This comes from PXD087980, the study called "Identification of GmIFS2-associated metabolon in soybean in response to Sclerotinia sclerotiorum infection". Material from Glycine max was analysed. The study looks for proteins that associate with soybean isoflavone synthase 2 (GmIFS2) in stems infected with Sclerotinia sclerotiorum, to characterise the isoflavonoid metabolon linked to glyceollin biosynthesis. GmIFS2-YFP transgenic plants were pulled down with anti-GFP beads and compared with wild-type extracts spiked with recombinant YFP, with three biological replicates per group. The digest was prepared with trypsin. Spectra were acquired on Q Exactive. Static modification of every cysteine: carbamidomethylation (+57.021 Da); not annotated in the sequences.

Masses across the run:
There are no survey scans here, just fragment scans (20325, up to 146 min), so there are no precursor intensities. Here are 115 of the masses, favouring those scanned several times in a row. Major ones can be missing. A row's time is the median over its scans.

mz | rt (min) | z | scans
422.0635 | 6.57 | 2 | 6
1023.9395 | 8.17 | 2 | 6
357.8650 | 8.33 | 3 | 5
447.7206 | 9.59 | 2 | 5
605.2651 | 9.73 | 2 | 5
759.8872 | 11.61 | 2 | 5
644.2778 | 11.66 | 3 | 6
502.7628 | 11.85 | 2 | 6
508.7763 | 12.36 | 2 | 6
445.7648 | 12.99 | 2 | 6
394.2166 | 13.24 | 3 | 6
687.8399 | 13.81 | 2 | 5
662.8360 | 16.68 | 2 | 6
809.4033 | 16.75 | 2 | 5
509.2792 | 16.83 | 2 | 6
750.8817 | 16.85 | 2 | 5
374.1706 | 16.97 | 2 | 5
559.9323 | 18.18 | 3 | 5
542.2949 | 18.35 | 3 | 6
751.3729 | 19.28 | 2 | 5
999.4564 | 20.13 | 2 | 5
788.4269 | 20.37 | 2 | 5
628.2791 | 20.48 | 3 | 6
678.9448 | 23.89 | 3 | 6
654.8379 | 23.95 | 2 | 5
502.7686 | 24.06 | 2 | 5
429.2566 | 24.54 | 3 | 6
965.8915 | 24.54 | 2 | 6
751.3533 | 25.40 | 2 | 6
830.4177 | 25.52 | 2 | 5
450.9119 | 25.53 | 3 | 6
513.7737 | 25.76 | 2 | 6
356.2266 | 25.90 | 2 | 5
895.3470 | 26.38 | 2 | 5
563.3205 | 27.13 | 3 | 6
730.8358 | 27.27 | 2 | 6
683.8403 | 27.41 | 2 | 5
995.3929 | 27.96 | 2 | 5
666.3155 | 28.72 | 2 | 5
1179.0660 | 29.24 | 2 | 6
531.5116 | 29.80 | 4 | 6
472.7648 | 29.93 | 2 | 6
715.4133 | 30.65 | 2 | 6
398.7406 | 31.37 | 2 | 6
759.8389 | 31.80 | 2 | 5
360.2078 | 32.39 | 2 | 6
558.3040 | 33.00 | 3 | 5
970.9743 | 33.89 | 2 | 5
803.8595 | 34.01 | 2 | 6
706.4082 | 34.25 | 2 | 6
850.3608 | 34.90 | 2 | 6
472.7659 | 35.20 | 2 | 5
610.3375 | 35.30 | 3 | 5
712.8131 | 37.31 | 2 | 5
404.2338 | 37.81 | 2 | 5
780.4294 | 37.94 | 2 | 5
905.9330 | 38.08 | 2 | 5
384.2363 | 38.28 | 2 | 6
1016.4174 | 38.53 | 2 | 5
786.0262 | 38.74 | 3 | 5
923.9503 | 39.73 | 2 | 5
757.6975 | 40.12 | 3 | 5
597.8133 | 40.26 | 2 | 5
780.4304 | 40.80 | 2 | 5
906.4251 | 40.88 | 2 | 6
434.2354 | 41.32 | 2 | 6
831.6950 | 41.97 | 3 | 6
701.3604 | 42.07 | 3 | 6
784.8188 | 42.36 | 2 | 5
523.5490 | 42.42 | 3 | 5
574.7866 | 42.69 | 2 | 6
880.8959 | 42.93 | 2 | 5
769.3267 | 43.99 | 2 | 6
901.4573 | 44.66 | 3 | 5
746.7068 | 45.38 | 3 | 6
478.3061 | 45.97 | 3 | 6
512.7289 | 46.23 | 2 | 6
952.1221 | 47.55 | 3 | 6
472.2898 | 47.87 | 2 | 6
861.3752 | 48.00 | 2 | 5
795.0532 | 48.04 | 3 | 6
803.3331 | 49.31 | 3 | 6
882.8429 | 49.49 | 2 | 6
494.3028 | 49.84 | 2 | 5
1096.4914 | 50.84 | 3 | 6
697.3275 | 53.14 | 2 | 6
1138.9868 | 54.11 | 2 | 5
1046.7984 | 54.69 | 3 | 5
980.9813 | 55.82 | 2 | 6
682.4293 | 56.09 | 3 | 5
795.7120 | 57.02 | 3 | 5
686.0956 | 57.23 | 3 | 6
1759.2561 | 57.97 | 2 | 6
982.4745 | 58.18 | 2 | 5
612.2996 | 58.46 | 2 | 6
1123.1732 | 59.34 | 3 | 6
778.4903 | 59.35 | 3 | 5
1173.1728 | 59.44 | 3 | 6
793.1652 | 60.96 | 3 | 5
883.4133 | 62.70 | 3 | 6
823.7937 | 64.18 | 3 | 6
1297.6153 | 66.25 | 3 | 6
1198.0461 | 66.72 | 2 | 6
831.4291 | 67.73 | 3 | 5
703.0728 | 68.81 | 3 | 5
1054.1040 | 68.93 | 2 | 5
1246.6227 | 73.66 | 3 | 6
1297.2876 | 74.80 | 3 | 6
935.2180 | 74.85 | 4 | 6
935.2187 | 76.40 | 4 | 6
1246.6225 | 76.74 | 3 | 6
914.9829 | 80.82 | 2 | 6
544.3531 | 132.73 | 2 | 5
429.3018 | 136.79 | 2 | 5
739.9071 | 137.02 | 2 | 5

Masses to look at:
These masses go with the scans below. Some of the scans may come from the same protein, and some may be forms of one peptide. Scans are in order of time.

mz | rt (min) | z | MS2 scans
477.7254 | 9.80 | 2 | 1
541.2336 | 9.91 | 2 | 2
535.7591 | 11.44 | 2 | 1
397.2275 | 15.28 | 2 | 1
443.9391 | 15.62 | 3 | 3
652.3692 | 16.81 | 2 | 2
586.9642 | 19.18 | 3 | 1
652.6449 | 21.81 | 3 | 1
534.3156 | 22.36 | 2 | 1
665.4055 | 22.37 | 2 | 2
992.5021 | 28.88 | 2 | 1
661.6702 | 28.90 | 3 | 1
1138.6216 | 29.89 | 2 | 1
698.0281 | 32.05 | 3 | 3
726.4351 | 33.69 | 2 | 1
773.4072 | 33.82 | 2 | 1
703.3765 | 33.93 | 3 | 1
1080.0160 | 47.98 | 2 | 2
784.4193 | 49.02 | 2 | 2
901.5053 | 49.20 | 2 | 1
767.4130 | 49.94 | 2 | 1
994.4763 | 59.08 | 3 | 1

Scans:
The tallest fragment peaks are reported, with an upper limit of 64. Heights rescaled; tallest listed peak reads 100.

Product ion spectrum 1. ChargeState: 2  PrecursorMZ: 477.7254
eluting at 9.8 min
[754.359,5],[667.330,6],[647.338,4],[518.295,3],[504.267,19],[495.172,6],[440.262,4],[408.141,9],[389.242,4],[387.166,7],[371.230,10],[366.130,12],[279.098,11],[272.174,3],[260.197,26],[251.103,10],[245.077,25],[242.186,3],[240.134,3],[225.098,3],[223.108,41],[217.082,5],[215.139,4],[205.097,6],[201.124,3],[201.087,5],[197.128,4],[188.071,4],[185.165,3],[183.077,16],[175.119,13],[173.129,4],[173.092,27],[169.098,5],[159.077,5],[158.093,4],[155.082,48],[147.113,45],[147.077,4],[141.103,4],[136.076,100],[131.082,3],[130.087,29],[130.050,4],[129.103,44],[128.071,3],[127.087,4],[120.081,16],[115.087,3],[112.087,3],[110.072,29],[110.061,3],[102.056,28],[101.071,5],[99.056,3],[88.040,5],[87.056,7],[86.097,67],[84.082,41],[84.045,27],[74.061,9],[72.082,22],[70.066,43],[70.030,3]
Assigned peaks: {"y1 +K": 147.113, "y2 +I": 260.197, "y3 +E": 389.242, "y4 +D": 504.267, "y5 +Y": 667.330, "y6 +S": 754.359, "b2 +EA": 201.087, "y1-H2O": 129.103, "y1-NH3": 130.087, "y2-H2O": 242.186, "y3-H2O": 371.230, "b2-H2O": 183.077, "a1": 102.056, "a2": 173.092, "internal-AS-CO": 131.082, "internal-AS": 159.077, "internal-DE-CO": 217.082, "internal-SY-CO": 223.108, "internal-DE": 245.077, "internal-SY": 251.103, "internal-YD": 279.098, "internal-SYD": 366.130, "internal-YDE": 408.141, "internal-SYDE": 495.172, "Imm-E-H2O": 84.045, "Imm-K-NH3": 84.082, "Imm-L/I": 86.097, "Imm-D": 88.040, "Imm-Y": 136.076}
Call: EASYDEIK (confidence 99%)

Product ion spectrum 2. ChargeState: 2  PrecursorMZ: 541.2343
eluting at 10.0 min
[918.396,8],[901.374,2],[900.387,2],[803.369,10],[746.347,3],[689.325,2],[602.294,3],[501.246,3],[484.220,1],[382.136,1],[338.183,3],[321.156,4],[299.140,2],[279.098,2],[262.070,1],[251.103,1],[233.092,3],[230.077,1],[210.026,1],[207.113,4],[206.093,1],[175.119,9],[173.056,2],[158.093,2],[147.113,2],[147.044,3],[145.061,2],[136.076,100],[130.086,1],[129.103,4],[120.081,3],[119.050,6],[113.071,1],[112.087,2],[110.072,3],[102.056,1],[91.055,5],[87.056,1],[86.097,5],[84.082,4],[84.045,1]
Assigned peaks: {"y1 +K": 147.113, "y6": 803.369, "y7 +D": 918.396, "b2 +YD": 279.098, "y1-H2O": 129.103, "y1-NH3": 130.086, "y7-H2O": 900.387, "y7-NH3": 901.374, "a2": 251.103, "internal-DHE": 382.136, "Imm-E-H2O": 84.045, "Imm-K-NH3": 84.082, "Imm-E": 102.056, "Imm-H": 110.072, "Imm-F": 120.081, "Imm-Y": 136.076}
Call: YDHEQFDK (confidence 35%)

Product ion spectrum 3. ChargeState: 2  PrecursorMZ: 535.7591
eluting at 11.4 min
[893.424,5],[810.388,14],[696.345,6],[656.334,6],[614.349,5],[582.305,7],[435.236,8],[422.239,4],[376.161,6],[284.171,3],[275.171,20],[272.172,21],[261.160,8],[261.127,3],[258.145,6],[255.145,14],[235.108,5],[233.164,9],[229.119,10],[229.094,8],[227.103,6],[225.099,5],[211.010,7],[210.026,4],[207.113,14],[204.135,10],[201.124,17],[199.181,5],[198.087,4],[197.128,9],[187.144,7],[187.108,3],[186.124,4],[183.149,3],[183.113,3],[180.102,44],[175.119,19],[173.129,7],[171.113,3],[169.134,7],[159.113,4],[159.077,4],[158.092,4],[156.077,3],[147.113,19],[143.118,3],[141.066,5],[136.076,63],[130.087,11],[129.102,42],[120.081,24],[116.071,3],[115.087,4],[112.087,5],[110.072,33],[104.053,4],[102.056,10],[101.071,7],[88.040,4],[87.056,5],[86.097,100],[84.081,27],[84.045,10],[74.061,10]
Assigned peaks: {"y1 +R": 175.119, "y2 +P": 272.172, "y3 +Y": 435.236, "y4 +F": 582.305, "y5 +N": 696.345, "y6 +N": 810.388, "b2 +LM(ox)": 261.127, "y1-NH3": 158.092, "y2-NH3": 255.145, "y7-CH4SO": 893.424, "b2-CH4SO": 197.128, "internal-NNF": 376.161, "Imm-L/I": 86.097, "Imm-N": 87.056, "Imm-M": 104.053, "Imm-R-NH3": 112.087, "Imm-F": 120.081, "Imm-Y": 136.076}
Call: LM(ox)NNFYPR (confidence 99%)

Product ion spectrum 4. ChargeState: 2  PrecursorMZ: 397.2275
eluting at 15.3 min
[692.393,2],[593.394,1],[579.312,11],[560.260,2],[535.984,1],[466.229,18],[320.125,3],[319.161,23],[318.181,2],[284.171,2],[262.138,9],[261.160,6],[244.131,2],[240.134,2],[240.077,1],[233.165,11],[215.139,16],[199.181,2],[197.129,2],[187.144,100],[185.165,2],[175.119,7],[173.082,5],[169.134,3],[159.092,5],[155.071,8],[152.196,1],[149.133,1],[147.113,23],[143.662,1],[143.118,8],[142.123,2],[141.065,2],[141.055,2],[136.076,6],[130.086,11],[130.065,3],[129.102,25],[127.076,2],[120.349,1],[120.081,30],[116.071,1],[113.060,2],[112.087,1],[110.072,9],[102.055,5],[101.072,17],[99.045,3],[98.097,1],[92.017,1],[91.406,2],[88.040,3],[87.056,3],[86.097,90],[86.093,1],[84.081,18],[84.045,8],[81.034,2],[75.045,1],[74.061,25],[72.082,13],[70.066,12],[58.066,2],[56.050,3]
Assigned peaks: {"y1 +K": 147.113, "y2 +D": 262.138, "y3 +G": 319.161, "y4 +F": 466.229, "y5 +L": 579.312, "y6 +L": 692.393, "b2 +TL": 215.139, "y1-H2O": 129.102, "y1-NH3": 130.086, "y2-H2O": 244.131, "b2-H2O": 197.129, "a1": 74.061, "a2": 187.144, "internal-LF-CO": 233.165, "internal-LF": 261.160, "internal-LFG": 318.181, "internal-FGD": 320.125, "Imm-K-NH3": 84.081, "Imm-L/I": 86.097, "Imm-D": 88.040, "Imm-F": 120.081}
Call: TLLFGDK (confidence 99%)

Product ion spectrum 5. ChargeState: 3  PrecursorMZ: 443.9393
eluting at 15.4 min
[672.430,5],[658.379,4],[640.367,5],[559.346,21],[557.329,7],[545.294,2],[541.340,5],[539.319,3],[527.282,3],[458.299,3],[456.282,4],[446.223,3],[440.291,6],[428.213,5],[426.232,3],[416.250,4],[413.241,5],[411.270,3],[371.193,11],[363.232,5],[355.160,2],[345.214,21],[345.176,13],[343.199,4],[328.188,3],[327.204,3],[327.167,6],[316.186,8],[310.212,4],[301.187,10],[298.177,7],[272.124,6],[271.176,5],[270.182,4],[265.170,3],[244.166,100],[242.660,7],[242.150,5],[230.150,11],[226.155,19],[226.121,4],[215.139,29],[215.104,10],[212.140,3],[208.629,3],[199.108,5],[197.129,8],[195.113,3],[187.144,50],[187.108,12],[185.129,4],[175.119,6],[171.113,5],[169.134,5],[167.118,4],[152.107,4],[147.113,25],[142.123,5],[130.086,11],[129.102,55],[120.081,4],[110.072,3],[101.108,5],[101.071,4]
Assigned peaks: {"y1 +K": 147.113, "y2 +P": 244.166, "y3 +T": 345.214, "y4 +L": 458.299, "y5 +T": 559.346, "y6 +I": 672.430, "b2 +TK": 230.150, "b3 +D": 345.176, "b5 +VL": 557.329, "b6 +T": 658.379, "y1-H2O": 129.102, "y1-NH3": 130.086, "y2-H2O": 226.155, "y3-H2O": 327.204, "y3-NH3": 328.188, "y4-H2O": 440.291, "y5-H2O": 541.340, "b2-H2O": 212.140, "b3-H2O": 327.167, "b4-H2O": 426.232, "b5-H2O": 539.319, "b6-H2O": 640.367, "internal-TP-CO": 171.113, "internal-DV-CO": 187.108, "internal-LT-CO": 187.144, "internal-LT-H2O": 197.129, "internal-TP": 199.108, "internal-DV": 215.104, "internal-LT": 215.139, "internal-TIT-H2O": 298.177, "internal-TIT": 316.186, "internal-KDV": 343.199, "internal-TLTP": 413.241, "internal-KDVL": 456.282, "Imm-K": 101.108}
Call: TKDVLTITLTPK (confidence 99%)

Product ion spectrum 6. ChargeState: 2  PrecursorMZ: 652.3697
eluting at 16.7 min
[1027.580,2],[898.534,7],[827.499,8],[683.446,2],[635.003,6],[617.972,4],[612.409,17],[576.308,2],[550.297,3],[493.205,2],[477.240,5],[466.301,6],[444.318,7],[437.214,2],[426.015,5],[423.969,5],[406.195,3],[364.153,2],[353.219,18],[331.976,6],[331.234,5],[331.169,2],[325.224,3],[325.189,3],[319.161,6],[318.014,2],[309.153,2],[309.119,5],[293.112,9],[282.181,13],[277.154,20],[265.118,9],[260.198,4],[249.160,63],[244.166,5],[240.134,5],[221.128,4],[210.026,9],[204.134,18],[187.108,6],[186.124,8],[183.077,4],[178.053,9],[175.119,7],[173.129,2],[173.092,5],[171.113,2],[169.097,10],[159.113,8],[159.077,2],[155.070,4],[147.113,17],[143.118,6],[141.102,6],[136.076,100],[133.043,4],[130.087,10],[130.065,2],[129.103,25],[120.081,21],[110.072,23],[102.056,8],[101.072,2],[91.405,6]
Assigned peaks: {"y1 +K": 147.113, "y2 +I": 260.198, "y3 +A": 331.234, "y4 +L": 444.318, "y6 +PA": 612.409, "y7 +A": 683.446, "y9 +GS": 827.499, "y10 +A": 898.534, "y11 +E": 1027.580, "b2 +LY": 277.154, "b3 +E": 406.195, "y1-H2O": 129.103, "y1-NH3": 130.087, "a2": 249.160, "internal-AP-CO": 141.102, "internal-SA": 159.077, "internal-AP": 169.097, "internal-APA": 240.134, "internal-YE-CO": 265.118, "internal-PAL": 282.181, "internal-YE": 293.112, "internal-APAL": 353.219, "internal-YEA": 364.153, "internal-PALAI": 466.301, "Imm-E": 102.056, "Imm-Y": 136.076}
Call: LYEAGSAPALAIK (confidence 99%)

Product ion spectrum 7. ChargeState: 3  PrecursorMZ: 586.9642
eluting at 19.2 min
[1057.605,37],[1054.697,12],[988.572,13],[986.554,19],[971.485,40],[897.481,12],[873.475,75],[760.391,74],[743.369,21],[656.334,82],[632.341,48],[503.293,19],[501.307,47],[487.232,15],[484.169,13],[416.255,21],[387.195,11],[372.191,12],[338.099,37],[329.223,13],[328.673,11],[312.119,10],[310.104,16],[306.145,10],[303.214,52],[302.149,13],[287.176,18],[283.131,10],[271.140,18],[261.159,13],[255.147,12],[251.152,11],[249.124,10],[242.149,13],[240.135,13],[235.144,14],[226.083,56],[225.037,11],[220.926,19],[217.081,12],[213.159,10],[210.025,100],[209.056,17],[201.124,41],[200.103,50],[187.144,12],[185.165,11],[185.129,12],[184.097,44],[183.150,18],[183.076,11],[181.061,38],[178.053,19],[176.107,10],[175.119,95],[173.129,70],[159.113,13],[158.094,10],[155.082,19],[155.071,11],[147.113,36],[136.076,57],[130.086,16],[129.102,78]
Assigned peaks: {"y1 +R": 175.119, "y2 +K": 303.214, "y4 +AE": 503.293, "y5 +E": 632.341, "y6 +Q": 760.391, "y7 +L": 873.475, "y8 +L": 986.554, "y9 +A": 1057.605, "y1-NH3": 158.094, "y6-NH3": 743.369, "y6-NH3^2+": 372.191, "b2-H2O": 226.083, "b4-H2O": 484.169, "internal-AQA": 271.140}
Call: ENEEAQALLQEAEKR via the M+1 peak (confidence 99%)

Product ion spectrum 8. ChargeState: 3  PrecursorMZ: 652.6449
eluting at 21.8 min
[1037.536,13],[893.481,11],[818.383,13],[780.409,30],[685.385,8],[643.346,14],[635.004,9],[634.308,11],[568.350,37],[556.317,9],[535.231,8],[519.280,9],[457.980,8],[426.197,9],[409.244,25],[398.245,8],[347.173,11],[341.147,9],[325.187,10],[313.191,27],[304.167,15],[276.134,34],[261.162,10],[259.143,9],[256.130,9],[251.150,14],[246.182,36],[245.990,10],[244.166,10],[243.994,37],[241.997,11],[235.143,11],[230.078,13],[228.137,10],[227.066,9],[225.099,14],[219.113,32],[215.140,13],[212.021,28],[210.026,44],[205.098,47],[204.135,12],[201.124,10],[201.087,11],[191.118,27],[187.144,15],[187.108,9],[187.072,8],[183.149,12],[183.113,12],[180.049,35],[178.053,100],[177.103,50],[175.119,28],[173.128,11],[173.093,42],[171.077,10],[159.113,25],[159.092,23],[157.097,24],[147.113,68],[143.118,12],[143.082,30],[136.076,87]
Assigned peaks: {"y1 +K": 147.113, "y2 +V": 246.182, "y3 +Y": 409.244, "y4 +F": 556.317, "y5 +S": 643.346, "y6 +H": 780.409, "y7 +L": 893.481, "y9 +GS": 1037.536, "y9^2+": 519.280, "b2 +VG": 157.097, "b3 +F": 304.167, "internal-GFA": 276.134, "internal-GFAA": 347.173, "internal-HSFY": 535.231, "Imm-Y": 136.076}
Call: VGFAAEDNDGSLHSFYVK (confidence 99%)

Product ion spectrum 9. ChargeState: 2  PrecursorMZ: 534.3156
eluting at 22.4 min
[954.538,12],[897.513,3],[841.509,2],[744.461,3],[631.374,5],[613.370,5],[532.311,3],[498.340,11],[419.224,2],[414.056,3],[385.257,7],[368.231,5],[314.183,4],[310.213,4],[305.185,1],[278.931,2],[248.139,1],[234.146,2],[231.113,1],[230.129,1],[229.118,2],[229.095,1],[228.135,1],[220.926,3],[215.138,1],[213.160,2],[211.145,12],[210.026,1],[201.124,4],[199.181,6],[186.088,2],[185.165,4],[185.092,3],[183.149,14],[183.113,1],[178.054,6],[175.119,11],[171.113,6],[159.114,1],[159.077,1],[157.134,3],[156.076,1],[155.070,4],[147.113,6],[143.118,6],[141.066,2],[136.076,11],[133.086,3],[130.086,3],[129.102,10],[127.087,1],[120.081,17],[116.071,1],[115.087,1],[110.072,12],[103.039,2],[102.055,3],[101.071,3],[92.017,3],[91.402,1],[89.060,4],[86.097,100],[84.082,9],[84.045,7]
Assigned peaks: {"y1 +R": 175.119, "y3 +PL": 385.257, "y4 +L": 498.340, "y5 +D": 613.370, "y9": 897.513, "y10 +G": 954.538, "b2 +IG": 171.113, "b3 +G": 228.135, "y3-NH3": 368.231, "a2": 143.118, "internal-LP-CO": 183.149, "internal-LD-CO": 201.124, "internal-LP": 211.145, "internal-GGGG": 229.095, "internal-LD": 229.118, "Imm-L/I": 86.097}
Call: IGGGGLDLPLR (confidence 99%)

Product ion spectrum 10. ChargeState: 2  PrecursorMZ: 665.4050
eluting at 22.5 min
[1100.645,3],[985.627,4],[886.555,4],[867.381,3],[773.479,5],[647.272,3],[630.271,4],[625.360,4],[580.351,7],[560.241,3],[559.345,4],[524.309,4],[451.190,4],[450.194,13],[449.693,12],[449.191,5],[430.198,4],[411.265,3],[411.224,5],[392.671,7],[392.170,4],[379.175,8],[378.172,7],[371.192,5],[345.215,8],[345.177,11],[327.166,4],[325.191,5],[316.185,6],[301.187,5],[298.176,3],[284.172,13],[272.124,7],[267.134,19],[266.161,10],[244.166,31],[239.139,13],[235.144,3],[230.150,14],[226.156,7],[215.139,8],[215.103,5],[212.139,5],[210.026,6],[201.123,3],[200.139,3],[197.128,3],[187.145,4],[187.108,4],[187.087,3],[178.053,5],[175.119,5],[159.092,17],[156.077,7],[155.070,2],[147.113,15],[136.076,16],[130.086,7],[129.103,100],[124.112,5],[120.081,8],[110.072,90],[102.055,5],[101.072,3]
Same neutral mass as scan 5, in a different charge state, but 7 min later. The peaks in common include that scan's b2, b3, y1, y2, y3 and y5.
Assigned peaks: {"y1 +K": 147.113, "y2 +P": 244.166, "y3 +T": 345.215, "y5 +TL": 559.345, "y7 +TI": 773.479, "y8 +L": 886.555, "y9 +V": 985.627, "y10 +D": 1100.645, "b2 +TK": 230.150, "b3 +D": 345.177, "y1-H2O": 129.103, "y1-NH3": 130.086, "y2-H2O": 226.156, "b2-H2O": 212.139, "b3-H2O": 327.166}
Call: TKDVLTITLTPK (confidence 99%)

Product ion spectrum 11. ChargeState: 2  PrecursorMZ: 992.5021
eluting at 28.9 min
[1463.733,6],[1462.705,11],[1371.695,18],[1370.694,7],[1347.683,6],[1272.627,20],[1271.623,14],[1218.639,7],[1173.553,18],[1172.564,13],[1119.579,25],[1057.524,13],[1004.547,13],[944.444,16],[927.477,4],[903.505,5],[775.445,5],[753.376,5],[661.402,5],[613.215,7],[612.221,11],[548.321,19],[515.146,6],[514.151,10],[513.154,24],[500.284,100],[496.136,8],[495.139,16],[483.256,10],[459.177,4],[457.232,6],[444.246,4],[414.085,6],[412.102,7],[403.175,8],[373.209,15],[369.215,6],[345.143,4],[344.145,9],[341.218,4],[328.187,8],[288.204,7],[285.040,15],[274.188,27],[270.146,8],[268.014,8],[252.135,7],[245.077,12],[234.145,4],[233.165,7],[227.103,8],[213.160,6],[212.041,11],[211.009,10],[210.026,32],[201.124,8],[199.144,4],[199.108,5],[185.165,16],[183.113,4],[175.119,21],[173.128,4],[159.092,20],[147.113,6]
Assigned peaks: {"y1 +K": 147.113, "y6": 753.376, "y3-NH3": 373.209}
Call: STGADIIVESTGVFTDKDK via the M+1 peak (confidence 55%)

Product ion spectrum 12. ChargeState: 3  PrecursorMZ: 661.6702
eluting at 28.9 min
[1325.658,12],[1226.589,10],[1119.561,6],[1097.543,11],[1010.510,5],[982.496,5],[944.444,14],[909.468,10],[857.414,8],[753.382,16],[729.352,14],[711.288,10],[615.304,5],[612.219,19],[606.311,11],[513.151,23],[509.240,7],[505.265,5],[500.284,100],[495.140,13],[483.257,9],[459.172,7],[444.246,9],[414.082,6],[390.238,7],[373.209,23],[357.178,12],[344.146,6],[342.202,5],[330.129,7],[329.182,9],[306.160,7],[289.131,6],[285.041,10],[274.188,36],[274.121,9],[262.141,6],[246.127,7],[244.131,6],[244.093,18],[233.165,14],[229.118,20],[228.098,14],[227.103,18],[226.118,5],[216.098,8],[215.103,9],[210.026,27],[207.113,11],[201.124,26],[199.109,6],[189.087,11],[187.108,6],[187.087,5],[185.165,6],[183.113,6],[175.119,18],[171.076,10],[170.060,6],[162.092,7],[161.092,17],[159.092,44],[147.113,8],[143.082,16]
Assigned peaks: {"y1 +K": 147.113, "y2 +D": 262.141, "y3 +K": 390.238, "y4 +D": 505.265, "y5 +T": 606.311, "y6 +F": 753.382, "y8 +GV": 909.468, "y9 +T": 1010.510, "y10 +S": 1097.543, "y11 +E": 1226.589, "y12 +V": 1325.658, "b2 +ST": 189.087, "y2-H2O": 244.131, "y3-NH3": 373.209, "y3-NH3^2+": 187.108, "b2-H2O": 171.076, "b3-H2O": 228.098, "a2": 161.092, "internal-GAD": 244.093, "internal-DII": 342.202, "internal-GADI": 357.178}
Call: STGADIIVESTGVFTDKDK (confidence 99%)

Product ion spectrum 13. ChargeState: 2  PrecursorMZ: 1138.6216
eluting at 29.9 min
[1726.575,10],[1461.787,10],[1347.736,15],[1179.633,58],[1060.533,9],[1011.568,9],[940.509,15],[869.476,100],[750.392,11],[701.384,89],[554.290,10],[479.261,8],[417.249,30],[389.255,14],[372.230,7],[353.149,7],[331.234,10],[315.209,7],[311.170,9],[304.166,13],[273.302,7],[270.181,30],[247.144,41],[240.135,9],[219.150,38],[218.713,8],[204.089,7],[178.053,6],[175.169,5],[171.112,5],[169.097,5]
Assigned peaks: {"y3 +LAK": 331.234, "y7": 701.384, "y9 +PA": 869.476, "y10 +A": 940.509, "y13 +PAA": 1179.633, "y15 +PA": 1347.736, "y17 +GG": 1461.787, "b2 +VF": 247.144, "a2": 219.150, "internal-PA": 169.097, "internal-GL": 171.112, "internal-APA": 240.135, "internal-VGL": 270.181, "internal-FVG": 304.166, "internal-APAA": 311.170, "internal-FVGL": 417.249, "internal-PAPAAA": 479.261}
Call: VFVGLPTTGGPAPAAAPAPGSELAK (confidence 90%)

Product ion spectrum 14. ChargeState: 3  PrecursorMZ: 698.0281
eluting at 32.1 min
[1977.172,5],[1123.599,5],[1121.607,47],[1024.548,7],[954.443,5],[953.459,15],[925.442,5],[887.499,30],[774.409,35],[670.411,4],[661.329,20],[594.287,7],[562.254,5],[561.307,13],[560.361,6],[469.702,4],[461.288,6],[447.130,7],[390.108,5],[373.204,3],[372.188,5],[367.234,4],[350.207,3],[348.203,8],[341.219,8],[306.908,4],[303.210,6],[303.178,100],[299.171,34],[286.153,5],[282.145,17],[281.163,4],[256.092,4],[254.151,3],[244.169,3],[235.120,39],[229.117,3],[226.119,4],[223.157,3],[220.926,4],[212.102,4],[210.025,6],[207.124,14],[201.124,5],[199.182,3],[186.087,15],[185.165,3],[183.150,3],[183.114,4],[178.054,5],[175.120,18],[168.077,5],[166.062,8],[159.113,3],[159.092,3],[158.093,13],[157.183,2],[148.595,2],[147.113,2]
Assigned peaks: {"y1 +R": 175.120, "y2 +Q": 303.178, "y5 +SGD": 562.254, "y6 +V": 661.329, "y7 +I": 774.409, "y8 +L": 887.499, "y9 +H": 1024.548, "y10 +P": 1121.607, "y10^2+": 561.307, "b2 +QG": 186.087, "b3 +L": 299.171, "y2-NH3": 286.153, "b2-H2O": 168.077, "b3-H2O": 281.163, "b3-NH3": 282.145, "b10-H2O": 953.459, "b10-NH3": 954.443, "b12-H2O^2+": 594.287, "a2": 158.093, "internal-PH-CO": 207.124, "internal-PH": 235.120, "internal-LPH": 348.203, "internal-CGGD": 390.108, "internal-LPHL": 461.288}
Call: QGLLCGGDGLPHLIVSGDQR (confidence 99%)

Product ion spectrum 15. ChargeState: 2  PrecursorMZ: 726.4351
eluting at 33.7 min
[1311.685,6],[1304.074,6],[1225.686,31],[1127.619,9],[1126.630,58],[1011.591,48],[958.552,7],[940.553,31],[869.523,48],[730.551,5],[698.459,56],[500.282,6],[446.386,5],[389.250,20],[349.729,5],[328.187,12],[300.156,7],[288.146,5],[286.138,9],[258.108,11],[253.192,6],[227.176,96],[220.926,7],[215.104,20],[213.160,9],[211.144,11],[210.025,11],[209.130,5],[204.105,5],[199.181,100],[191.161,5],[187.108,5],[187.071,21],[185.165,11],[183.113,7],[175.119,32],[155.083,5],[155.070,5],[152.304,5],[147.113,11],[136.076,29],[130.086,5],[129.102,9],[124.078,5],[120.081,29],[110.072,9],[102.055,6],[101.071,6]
Assigned peaks: {"y1 +R": 175.119, "y3 +TL": 389.250, "y6 +PLV": 698.459, "y8 +GN": 869.523, "y9 +A": 940.553, "y10 +A": 1011.591, "y11 +D": 1126.630, "y12 +V": 1225.686, "b2 +IL": 227.176, "a2": 199.181, "internal-LV-CO": 185.165, "internal-DA": 187.071, "internal-VD-CO": 187.108, "internal-PL": 211.144, "internal-LV": 213.160, "internal-VD": 215.104, "internal-DAA": 258.108, "internal-VDA": 286.138, "internal-LVD": 328.187}
Call: ILVDAAGNPLVTLR (confidence 99%)

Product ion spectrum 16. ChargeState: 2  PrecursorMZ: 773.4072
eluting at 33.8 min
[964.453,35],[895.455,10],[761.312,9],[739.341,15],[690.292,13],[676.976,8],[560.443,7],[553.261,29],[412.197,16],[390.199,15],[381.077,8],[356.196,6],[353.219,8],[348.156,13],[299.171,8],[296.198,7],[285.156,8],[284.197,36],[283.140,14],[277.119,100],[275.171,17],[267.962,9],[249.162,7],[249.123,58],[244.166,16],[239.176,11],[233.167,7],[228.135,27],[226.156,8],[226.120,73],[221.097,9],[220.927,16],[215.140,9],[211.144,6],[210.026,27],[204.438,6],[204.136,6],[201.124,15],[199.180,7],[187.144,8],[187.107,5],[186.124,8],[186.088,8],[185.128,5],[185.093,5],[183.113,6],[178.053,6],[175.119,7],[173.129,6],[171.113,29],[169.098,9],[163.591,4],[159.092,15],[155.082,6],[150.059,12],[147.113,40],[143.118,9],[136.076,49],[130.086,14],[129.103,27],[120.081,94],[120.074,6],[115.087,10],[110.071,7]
Assigned peaks: {"y1 +K": 147.113, "y2 +G": 204.136, "y3 +A": 275.171, "y4 +D": 390.199, "y5 +Y": 553.261, "y6 +W": 739.341, "y8 +PQ": 964.453, "b2 +IG": 171.113, "b3 +I": 284.197, "y1-H2O": 129.103, "y1-NH3": 130.086, "y2-H2O": 186.124, "y2-NH3": 187.107, "a2": 143.118, "internal-NAP": 283.140, "internal-INA": 299.171, "internal-PQW": 412.197, "internal-PQWYD": 690.292, "Imm-Y": 136.076, "Imm-W": 159.092}
Call: IGIINAPQWYDAGK (confidence 99%)

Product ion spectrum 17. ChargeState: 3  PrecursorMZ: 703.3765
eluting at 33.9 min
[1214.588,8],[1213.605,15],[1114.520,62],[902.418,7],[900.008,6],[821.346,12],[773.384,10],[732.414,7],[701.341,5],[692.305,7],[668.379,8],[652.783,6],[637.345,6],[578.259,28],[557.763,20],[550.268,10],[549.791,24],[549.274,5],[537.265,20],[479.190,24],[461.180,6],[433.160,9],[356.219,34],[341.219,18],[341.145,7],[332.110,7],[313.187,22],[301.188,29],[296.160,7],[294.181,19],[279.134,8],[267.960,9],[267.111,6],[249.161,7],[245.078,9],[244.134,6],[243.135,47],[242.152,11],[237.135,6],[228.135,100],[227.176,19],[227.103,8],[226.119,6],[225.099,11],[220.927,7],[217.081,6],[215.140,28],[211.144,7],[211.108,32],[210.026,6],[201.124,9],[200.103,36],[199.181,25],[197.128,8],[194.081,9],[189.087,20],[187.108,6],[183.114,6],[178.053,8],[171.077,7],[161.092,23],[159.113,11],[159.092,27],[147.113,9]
Assigned peaks: {"y1 +K": 147.113, "y2 +F": 294.181, "y4 +NE": 537.265, "y9": 1114.520, "y9^2+": 557.763, "b2 +VQ": 228.135, "b3 +L": 341.219, "b2-NH3": 211.108, "internal-IAQ": 313.187, "internal-LLE": 356.219, "internal-PDEH": 479.190, "internal-PDEHV": 578.259, "internal-PDEHVN": 692.305}
Call: VQLLEIAQVPDEHVNEFK (confidence 90%)

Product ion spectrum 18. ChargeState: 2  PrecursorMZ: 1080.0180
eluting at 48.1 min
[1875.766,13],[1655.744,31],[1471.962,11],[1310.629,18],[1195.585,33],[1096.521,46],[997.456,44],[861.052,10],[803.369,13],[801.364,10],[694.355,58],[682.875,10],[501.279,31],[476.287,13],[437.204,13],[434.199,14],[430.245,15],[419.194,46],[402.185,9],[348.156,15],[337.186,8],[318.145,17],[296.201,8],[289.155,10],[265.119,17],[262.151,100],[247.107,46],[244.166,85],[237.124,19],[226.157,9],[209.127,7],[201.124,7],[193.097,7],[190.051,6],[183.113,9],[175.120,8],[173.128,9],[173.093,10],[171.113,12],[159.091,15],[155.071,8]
Assigned peaks: {"y1 +R": 175.120, "y2 +S": 262.151, "y4 +GD": 434.199, "y6 +FI": 694.355, "y9 +STD": 997.456, "y10 +V": 1096.521, "y11 +V": 1195.585, "y12 +D": 1310.629, "y15 +TED": 1655.744, "b2 +GI": 171.113, "internal-YT-CO": 237.124, "internal-YT-H2O": 247.107, "internal-YT": 265.119}
Call: GILGYTEDDVVSTDFIGDSR (confidence 99%)

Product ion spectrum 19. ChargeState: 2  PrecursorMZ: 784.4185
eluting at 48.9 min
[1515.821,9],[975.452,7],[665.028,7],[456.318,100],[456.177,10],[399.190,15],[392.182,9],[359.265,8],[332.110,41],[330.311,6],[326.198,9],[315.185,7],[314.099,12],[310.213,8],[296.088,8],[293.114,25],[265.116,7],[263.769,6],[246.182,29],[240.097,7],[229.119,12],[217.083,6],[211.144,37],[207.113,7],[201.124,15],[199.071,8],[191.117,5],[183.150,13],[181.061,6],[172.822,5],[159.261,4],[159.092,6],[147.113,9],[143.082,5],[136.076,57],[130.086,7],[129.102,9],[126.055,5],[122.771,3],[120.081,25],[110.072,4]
Assigned peaks: {"y1 +K": 147.113, "y2 +V": 246.182, "y3 +L": 359.265, "y4 +P": 456.318, "b2 +ES": 217.083, "b3 +D": 332.110, "y1-H2O": 129.102, "y1-NH3": 130.086, "b2-H2O": 199.071, "b3-H2O": 314.099, "internal-IP-CO": 183.150, "internal-DL-CO": 201.124, "internal-IP": 211.144, "internal-DL": 229.119, "internal-EY": 293.114, "internal-PLV": 310.213, "internal-VEY": 392.182, "internal-EYY": 456.177, "Imm-Y": 136.076}
Call: ESDLVEYYIPLVK (confidence 99%)

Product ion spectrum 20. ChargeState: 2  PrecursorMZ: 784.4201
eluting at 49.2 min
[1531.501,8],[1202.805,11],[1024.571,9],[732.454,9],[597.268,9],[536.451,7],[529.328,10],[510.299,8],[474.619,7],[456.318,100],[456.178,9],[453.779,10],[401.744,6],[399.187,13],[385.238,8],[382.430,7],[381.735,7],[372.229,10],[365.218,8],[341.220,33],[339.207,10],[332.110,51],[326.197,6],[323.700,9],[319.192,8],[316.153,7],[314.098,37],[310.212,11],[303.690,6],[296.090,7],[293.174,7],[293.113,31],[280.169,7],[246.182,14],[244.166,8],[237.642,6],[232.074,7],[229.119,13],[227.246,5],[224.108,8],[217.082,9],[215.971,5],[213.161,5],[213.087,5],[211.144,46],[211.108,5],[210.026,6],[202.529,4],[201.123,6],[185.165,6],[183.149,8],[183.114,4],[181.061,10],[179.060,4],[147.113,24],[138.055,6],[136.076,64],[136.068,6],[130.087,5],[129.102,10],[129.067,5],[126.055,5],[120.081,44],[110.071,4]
The same precursor as scan 19 and at about the same time. Recurring here: that scan's b2, b3, y1, y2 and y4.
Assigned peaks: {"y1 +K": 147.113, "y2 +V": 246.182, "y4 +PL": 456.318, "y8": 1024.571, "b2 +ES": 217.082, "b3 +D": 332.110, "y1-H2O": 129.102, "y1-NH3": 130.087, "b3-H2O": 314.098, "internal-PLV": 310.212, "internal-EYY": 456.178, "Imm-Y": 136.076}
Call: ESDLVEYYIPLVK (confidence 99%)

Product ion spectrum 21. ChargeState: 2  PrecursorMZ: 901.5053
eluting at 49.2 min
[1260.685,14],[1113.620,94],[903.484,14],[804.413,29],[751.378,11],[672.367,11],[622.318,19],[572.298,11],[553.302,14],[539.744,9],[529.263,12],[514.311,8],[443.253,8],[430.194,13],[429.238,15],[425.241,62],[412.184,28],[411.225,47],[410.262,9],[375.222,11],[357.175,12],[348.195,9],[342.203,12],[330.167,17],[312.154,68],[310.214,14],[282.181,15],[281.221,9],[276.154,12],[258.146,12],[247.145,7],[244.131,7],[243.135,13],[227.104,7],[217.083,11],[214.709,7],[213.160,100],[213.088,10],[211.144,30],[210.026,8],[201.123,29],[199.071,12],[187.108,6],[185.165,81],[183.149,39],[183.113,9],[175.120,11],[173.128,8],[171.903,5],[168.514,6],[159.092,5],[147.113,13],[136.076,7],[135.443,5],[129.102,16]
Assigned peaks: {"y1 +K": 147.113, "y2 +E": 276.154, "y3 +V": 375.222, "y7": 804.413, "y8 +V": 903.484, "y11 +FPI": 1260.685, "b2 +VL": 213.160, "b3 +E": 342.203, "b4 +S": 429.238, "b10": 1113.620, "y1-H2O": 129.102, "y2-H2O": 258.146, "b4-H2O": 411.225, "a2": 185.165, "internal-SI-CO": 173.128, "internal-SI-H2O": 183.113, "internal-PI-CO": 183.149, "internal-SV": 187.108, "internal-ES-H2O": 199.071, "internal-SI": 201.123, "internal-PI": 211.144, "internal-ES": 217.083, "internal-LE": 243.135, "internal-PIV": 310.214, "internal-LES-H2O": 312.154, "internal-LES": 330.167, "internal-SIF": 348.195, "internal-PIVD": 425.241, "internal-VDQS": 430.194, "internal-LESI": 443.253, "internal-PIVDQ": 553.302}
Call: VLESIFPIVDQSVVEK (confidence 99%)

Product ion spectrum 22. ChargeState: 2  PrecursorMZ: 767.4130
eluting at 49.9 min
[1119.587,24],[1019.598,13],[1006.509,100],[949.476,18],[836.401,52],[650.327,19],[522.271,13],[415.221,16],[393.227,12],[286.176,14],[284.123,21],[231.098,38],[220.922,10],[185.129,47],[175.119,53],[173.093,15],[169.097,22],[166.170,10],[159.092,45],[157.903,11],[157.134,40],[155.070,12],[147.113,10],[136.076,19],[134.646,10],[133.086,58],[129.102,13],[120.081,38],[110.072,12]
Assigned peaks: {"y1 +R": 175.119, "y3 +AF": 393.227, "y4 +E": 522.271, "y5 +Q": 650.327, "y6 +W": 836.401, "y7 +L": 949.476, "y8 +G": 1006.509, "y9 +L": 1119.587, "b2 +IA": 185.129, "b3 +T": 286.176, "b4 +E": 415.221, "a2": 157.134, "internal-AT": 173.093, "internal-TE": 231.098, "Imm-F": 120.081, "Imm-W": 159.092}
Call: IATELGLWQEAFR (confidence 90%)

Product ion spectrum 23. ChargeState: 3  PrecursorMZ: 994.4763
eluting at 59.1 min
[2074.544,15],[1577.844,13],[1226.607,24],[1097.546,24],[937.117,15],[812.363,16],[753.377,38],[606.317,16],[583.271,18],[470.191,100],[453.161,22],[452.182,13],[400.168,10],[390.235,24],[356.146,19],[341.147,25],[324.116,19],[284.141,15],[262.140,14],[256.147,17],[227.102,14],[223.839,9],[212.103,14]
Assigned peaks: {"y2 +DK": 262.140, "y3 +K": 390.235, "y5 +TD": 606.317, "y6 +F": 753.377, "y10": 1097.546, "b2 +NP": 212.103, "b3 +E": 341.147, "b4 +E": 470.191, "b5 +I": 583.271, "b3-NH3": 324.116, "b4-H2O": 452.182, "b4-NH3": 453.161, "internal-PE": 227.102, "internal-PW-CO": 256.147, "internal-PW": 284.141, "internal-PEE": 356.146}
Call: NPEEIPWGEVGADYVVESTGVFTDKDK (confidence 90%)

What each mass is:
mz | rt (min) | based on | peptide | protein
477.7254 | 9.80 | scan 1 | EASYDEIK | Glyceraldehyde-3-phosphate dehydrogenase (I1JXG9)
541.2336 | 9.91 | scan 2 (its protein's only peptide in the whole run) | YDHEQFDK (only a guess) | DUF4408 domain-containing protein (C6TLP3), if the peptide is right (rests on one peptide)
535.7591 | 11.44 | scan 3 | LM(ox)NNFYPR | -
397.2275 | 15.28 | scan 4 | TLLFGDK | Glyceraldehyde-3-phosphate dehydrogenase (I1JXG9)
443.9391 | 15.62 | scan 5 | TKDVLTITLTPK | -
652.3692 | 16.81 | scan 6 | LYEAGSAPALAIK | Photosystem I reaction center subunit III (A0A0R4J389)
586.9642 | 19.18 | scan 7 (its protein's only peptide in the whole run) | ENEEAQALLQEAEKR via the M+1 peak | Eukaryotic translation initiation factor 3 subunit A (I1JPD4) (rests on one peptide)
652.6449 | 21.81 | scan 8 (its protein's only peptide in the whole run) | VGFAAEDNDGSLHSFYVK | FAS1 domain-containing protein (I1M665) (rests on one peptide)
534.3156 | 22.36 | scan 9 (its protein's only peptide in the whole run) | IGGGGLDLPLR | Eukaryotic translation initiation factor 3 subunit C (I1JQD9) (rests on one peptide)
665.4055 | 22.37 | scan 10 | TKDVLTITLTPK | -
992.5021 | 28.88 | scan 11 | STGADIIVESTGVFTDKDK via the M+1 peak (uncertain) | Glyceraldehyde-3-phosphate dehydrogenase (I1JXG9), if the peptide is right
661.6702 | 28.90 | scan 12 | STGADIIVESTGVFTDKDK | Glyceraldehyde-3-phosphate dehydrogenase (I1JXG9)
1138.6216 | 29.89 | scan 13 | VFVGLPTTGGPAPAAAPAPGSELAK | Mitochondrial phosphate transporter (O80412)
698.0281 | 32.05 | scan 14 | QGLLCGGDGLPHLIVSGDQR | Photosystem I reaction center subunit III (A0A0R4J389)
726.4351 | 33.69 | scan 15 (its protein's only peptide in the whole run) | ILVDAAGNPLVTLR | Protein LURP-one-related 15 (I1N351) (rests on one peptide)
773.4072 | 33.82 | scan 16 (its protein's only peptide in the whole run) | IGIINAPQWYDAGK | Chlorophyll a-b binding protein, chloroplastic (A0A0R0JQ91) (rests on one peptide)
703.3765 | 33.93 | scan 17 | VQLLEIAQVPDEHVNEFK | UTP--glucose-1-phosphate uridylyltransferase (I1MBR7)
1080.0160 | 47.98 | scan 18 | GILGYTEDDVVSTDFIGDSR | a variant or close relative of Glyceraldehyde-3-phosphate dehydrogenase (I1JXG9)
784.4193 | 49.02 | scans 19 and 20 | ESDLVEYYIPLVK | Protein phosphatase 2A structural subunit (I1LEY1)
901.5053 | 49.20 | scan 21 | VLESIFPIVDQSVVEK | Protein phosphatase 2A structural subunit (I1LEY1)
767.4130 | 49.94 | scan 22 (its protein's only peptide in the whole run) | IATELGLWQEAFR | Eukaryotic translation initiation factor 3 subunit A (I1JPD4) (rests on one peptide)
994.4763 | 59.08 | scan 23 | NPEEIPWGEVGADYVVESTGVFTDKDK | a variant or close relative of Glyceraldehyde-3-phosphate dehydrogenase (I1JXG9)

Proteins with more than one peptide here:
- Scans 1, 4, 12, 18 and 23: 5 peptides of Glyceraldehyde-3-phosphate dehydrogenase (LOC100781161, I1JXG9) or of its close relatives. Scan 11 may belong here too.
- Scans 6 and 14: 2 peptides of Photosystem I reaction center subunit III (LOC100807732, A0A0R4J389). These scans cover residues 101-113 and 129-148 of its 224 residues.
- Scans 7 and 22: 2 peptides of Eukaryotic translation initiation factor 3 subunit A (LOC100803796, I1JPD4). These scans cover residues 240-252 and 628-642 of its 958 residues.
- Scans 19, 20 and 21: 2 peptides of Protein phosphatase 2A structural subunit (LOC100819623, I1LEY1). These scans cover residues 117-129 and 535-550 of its 585 residues.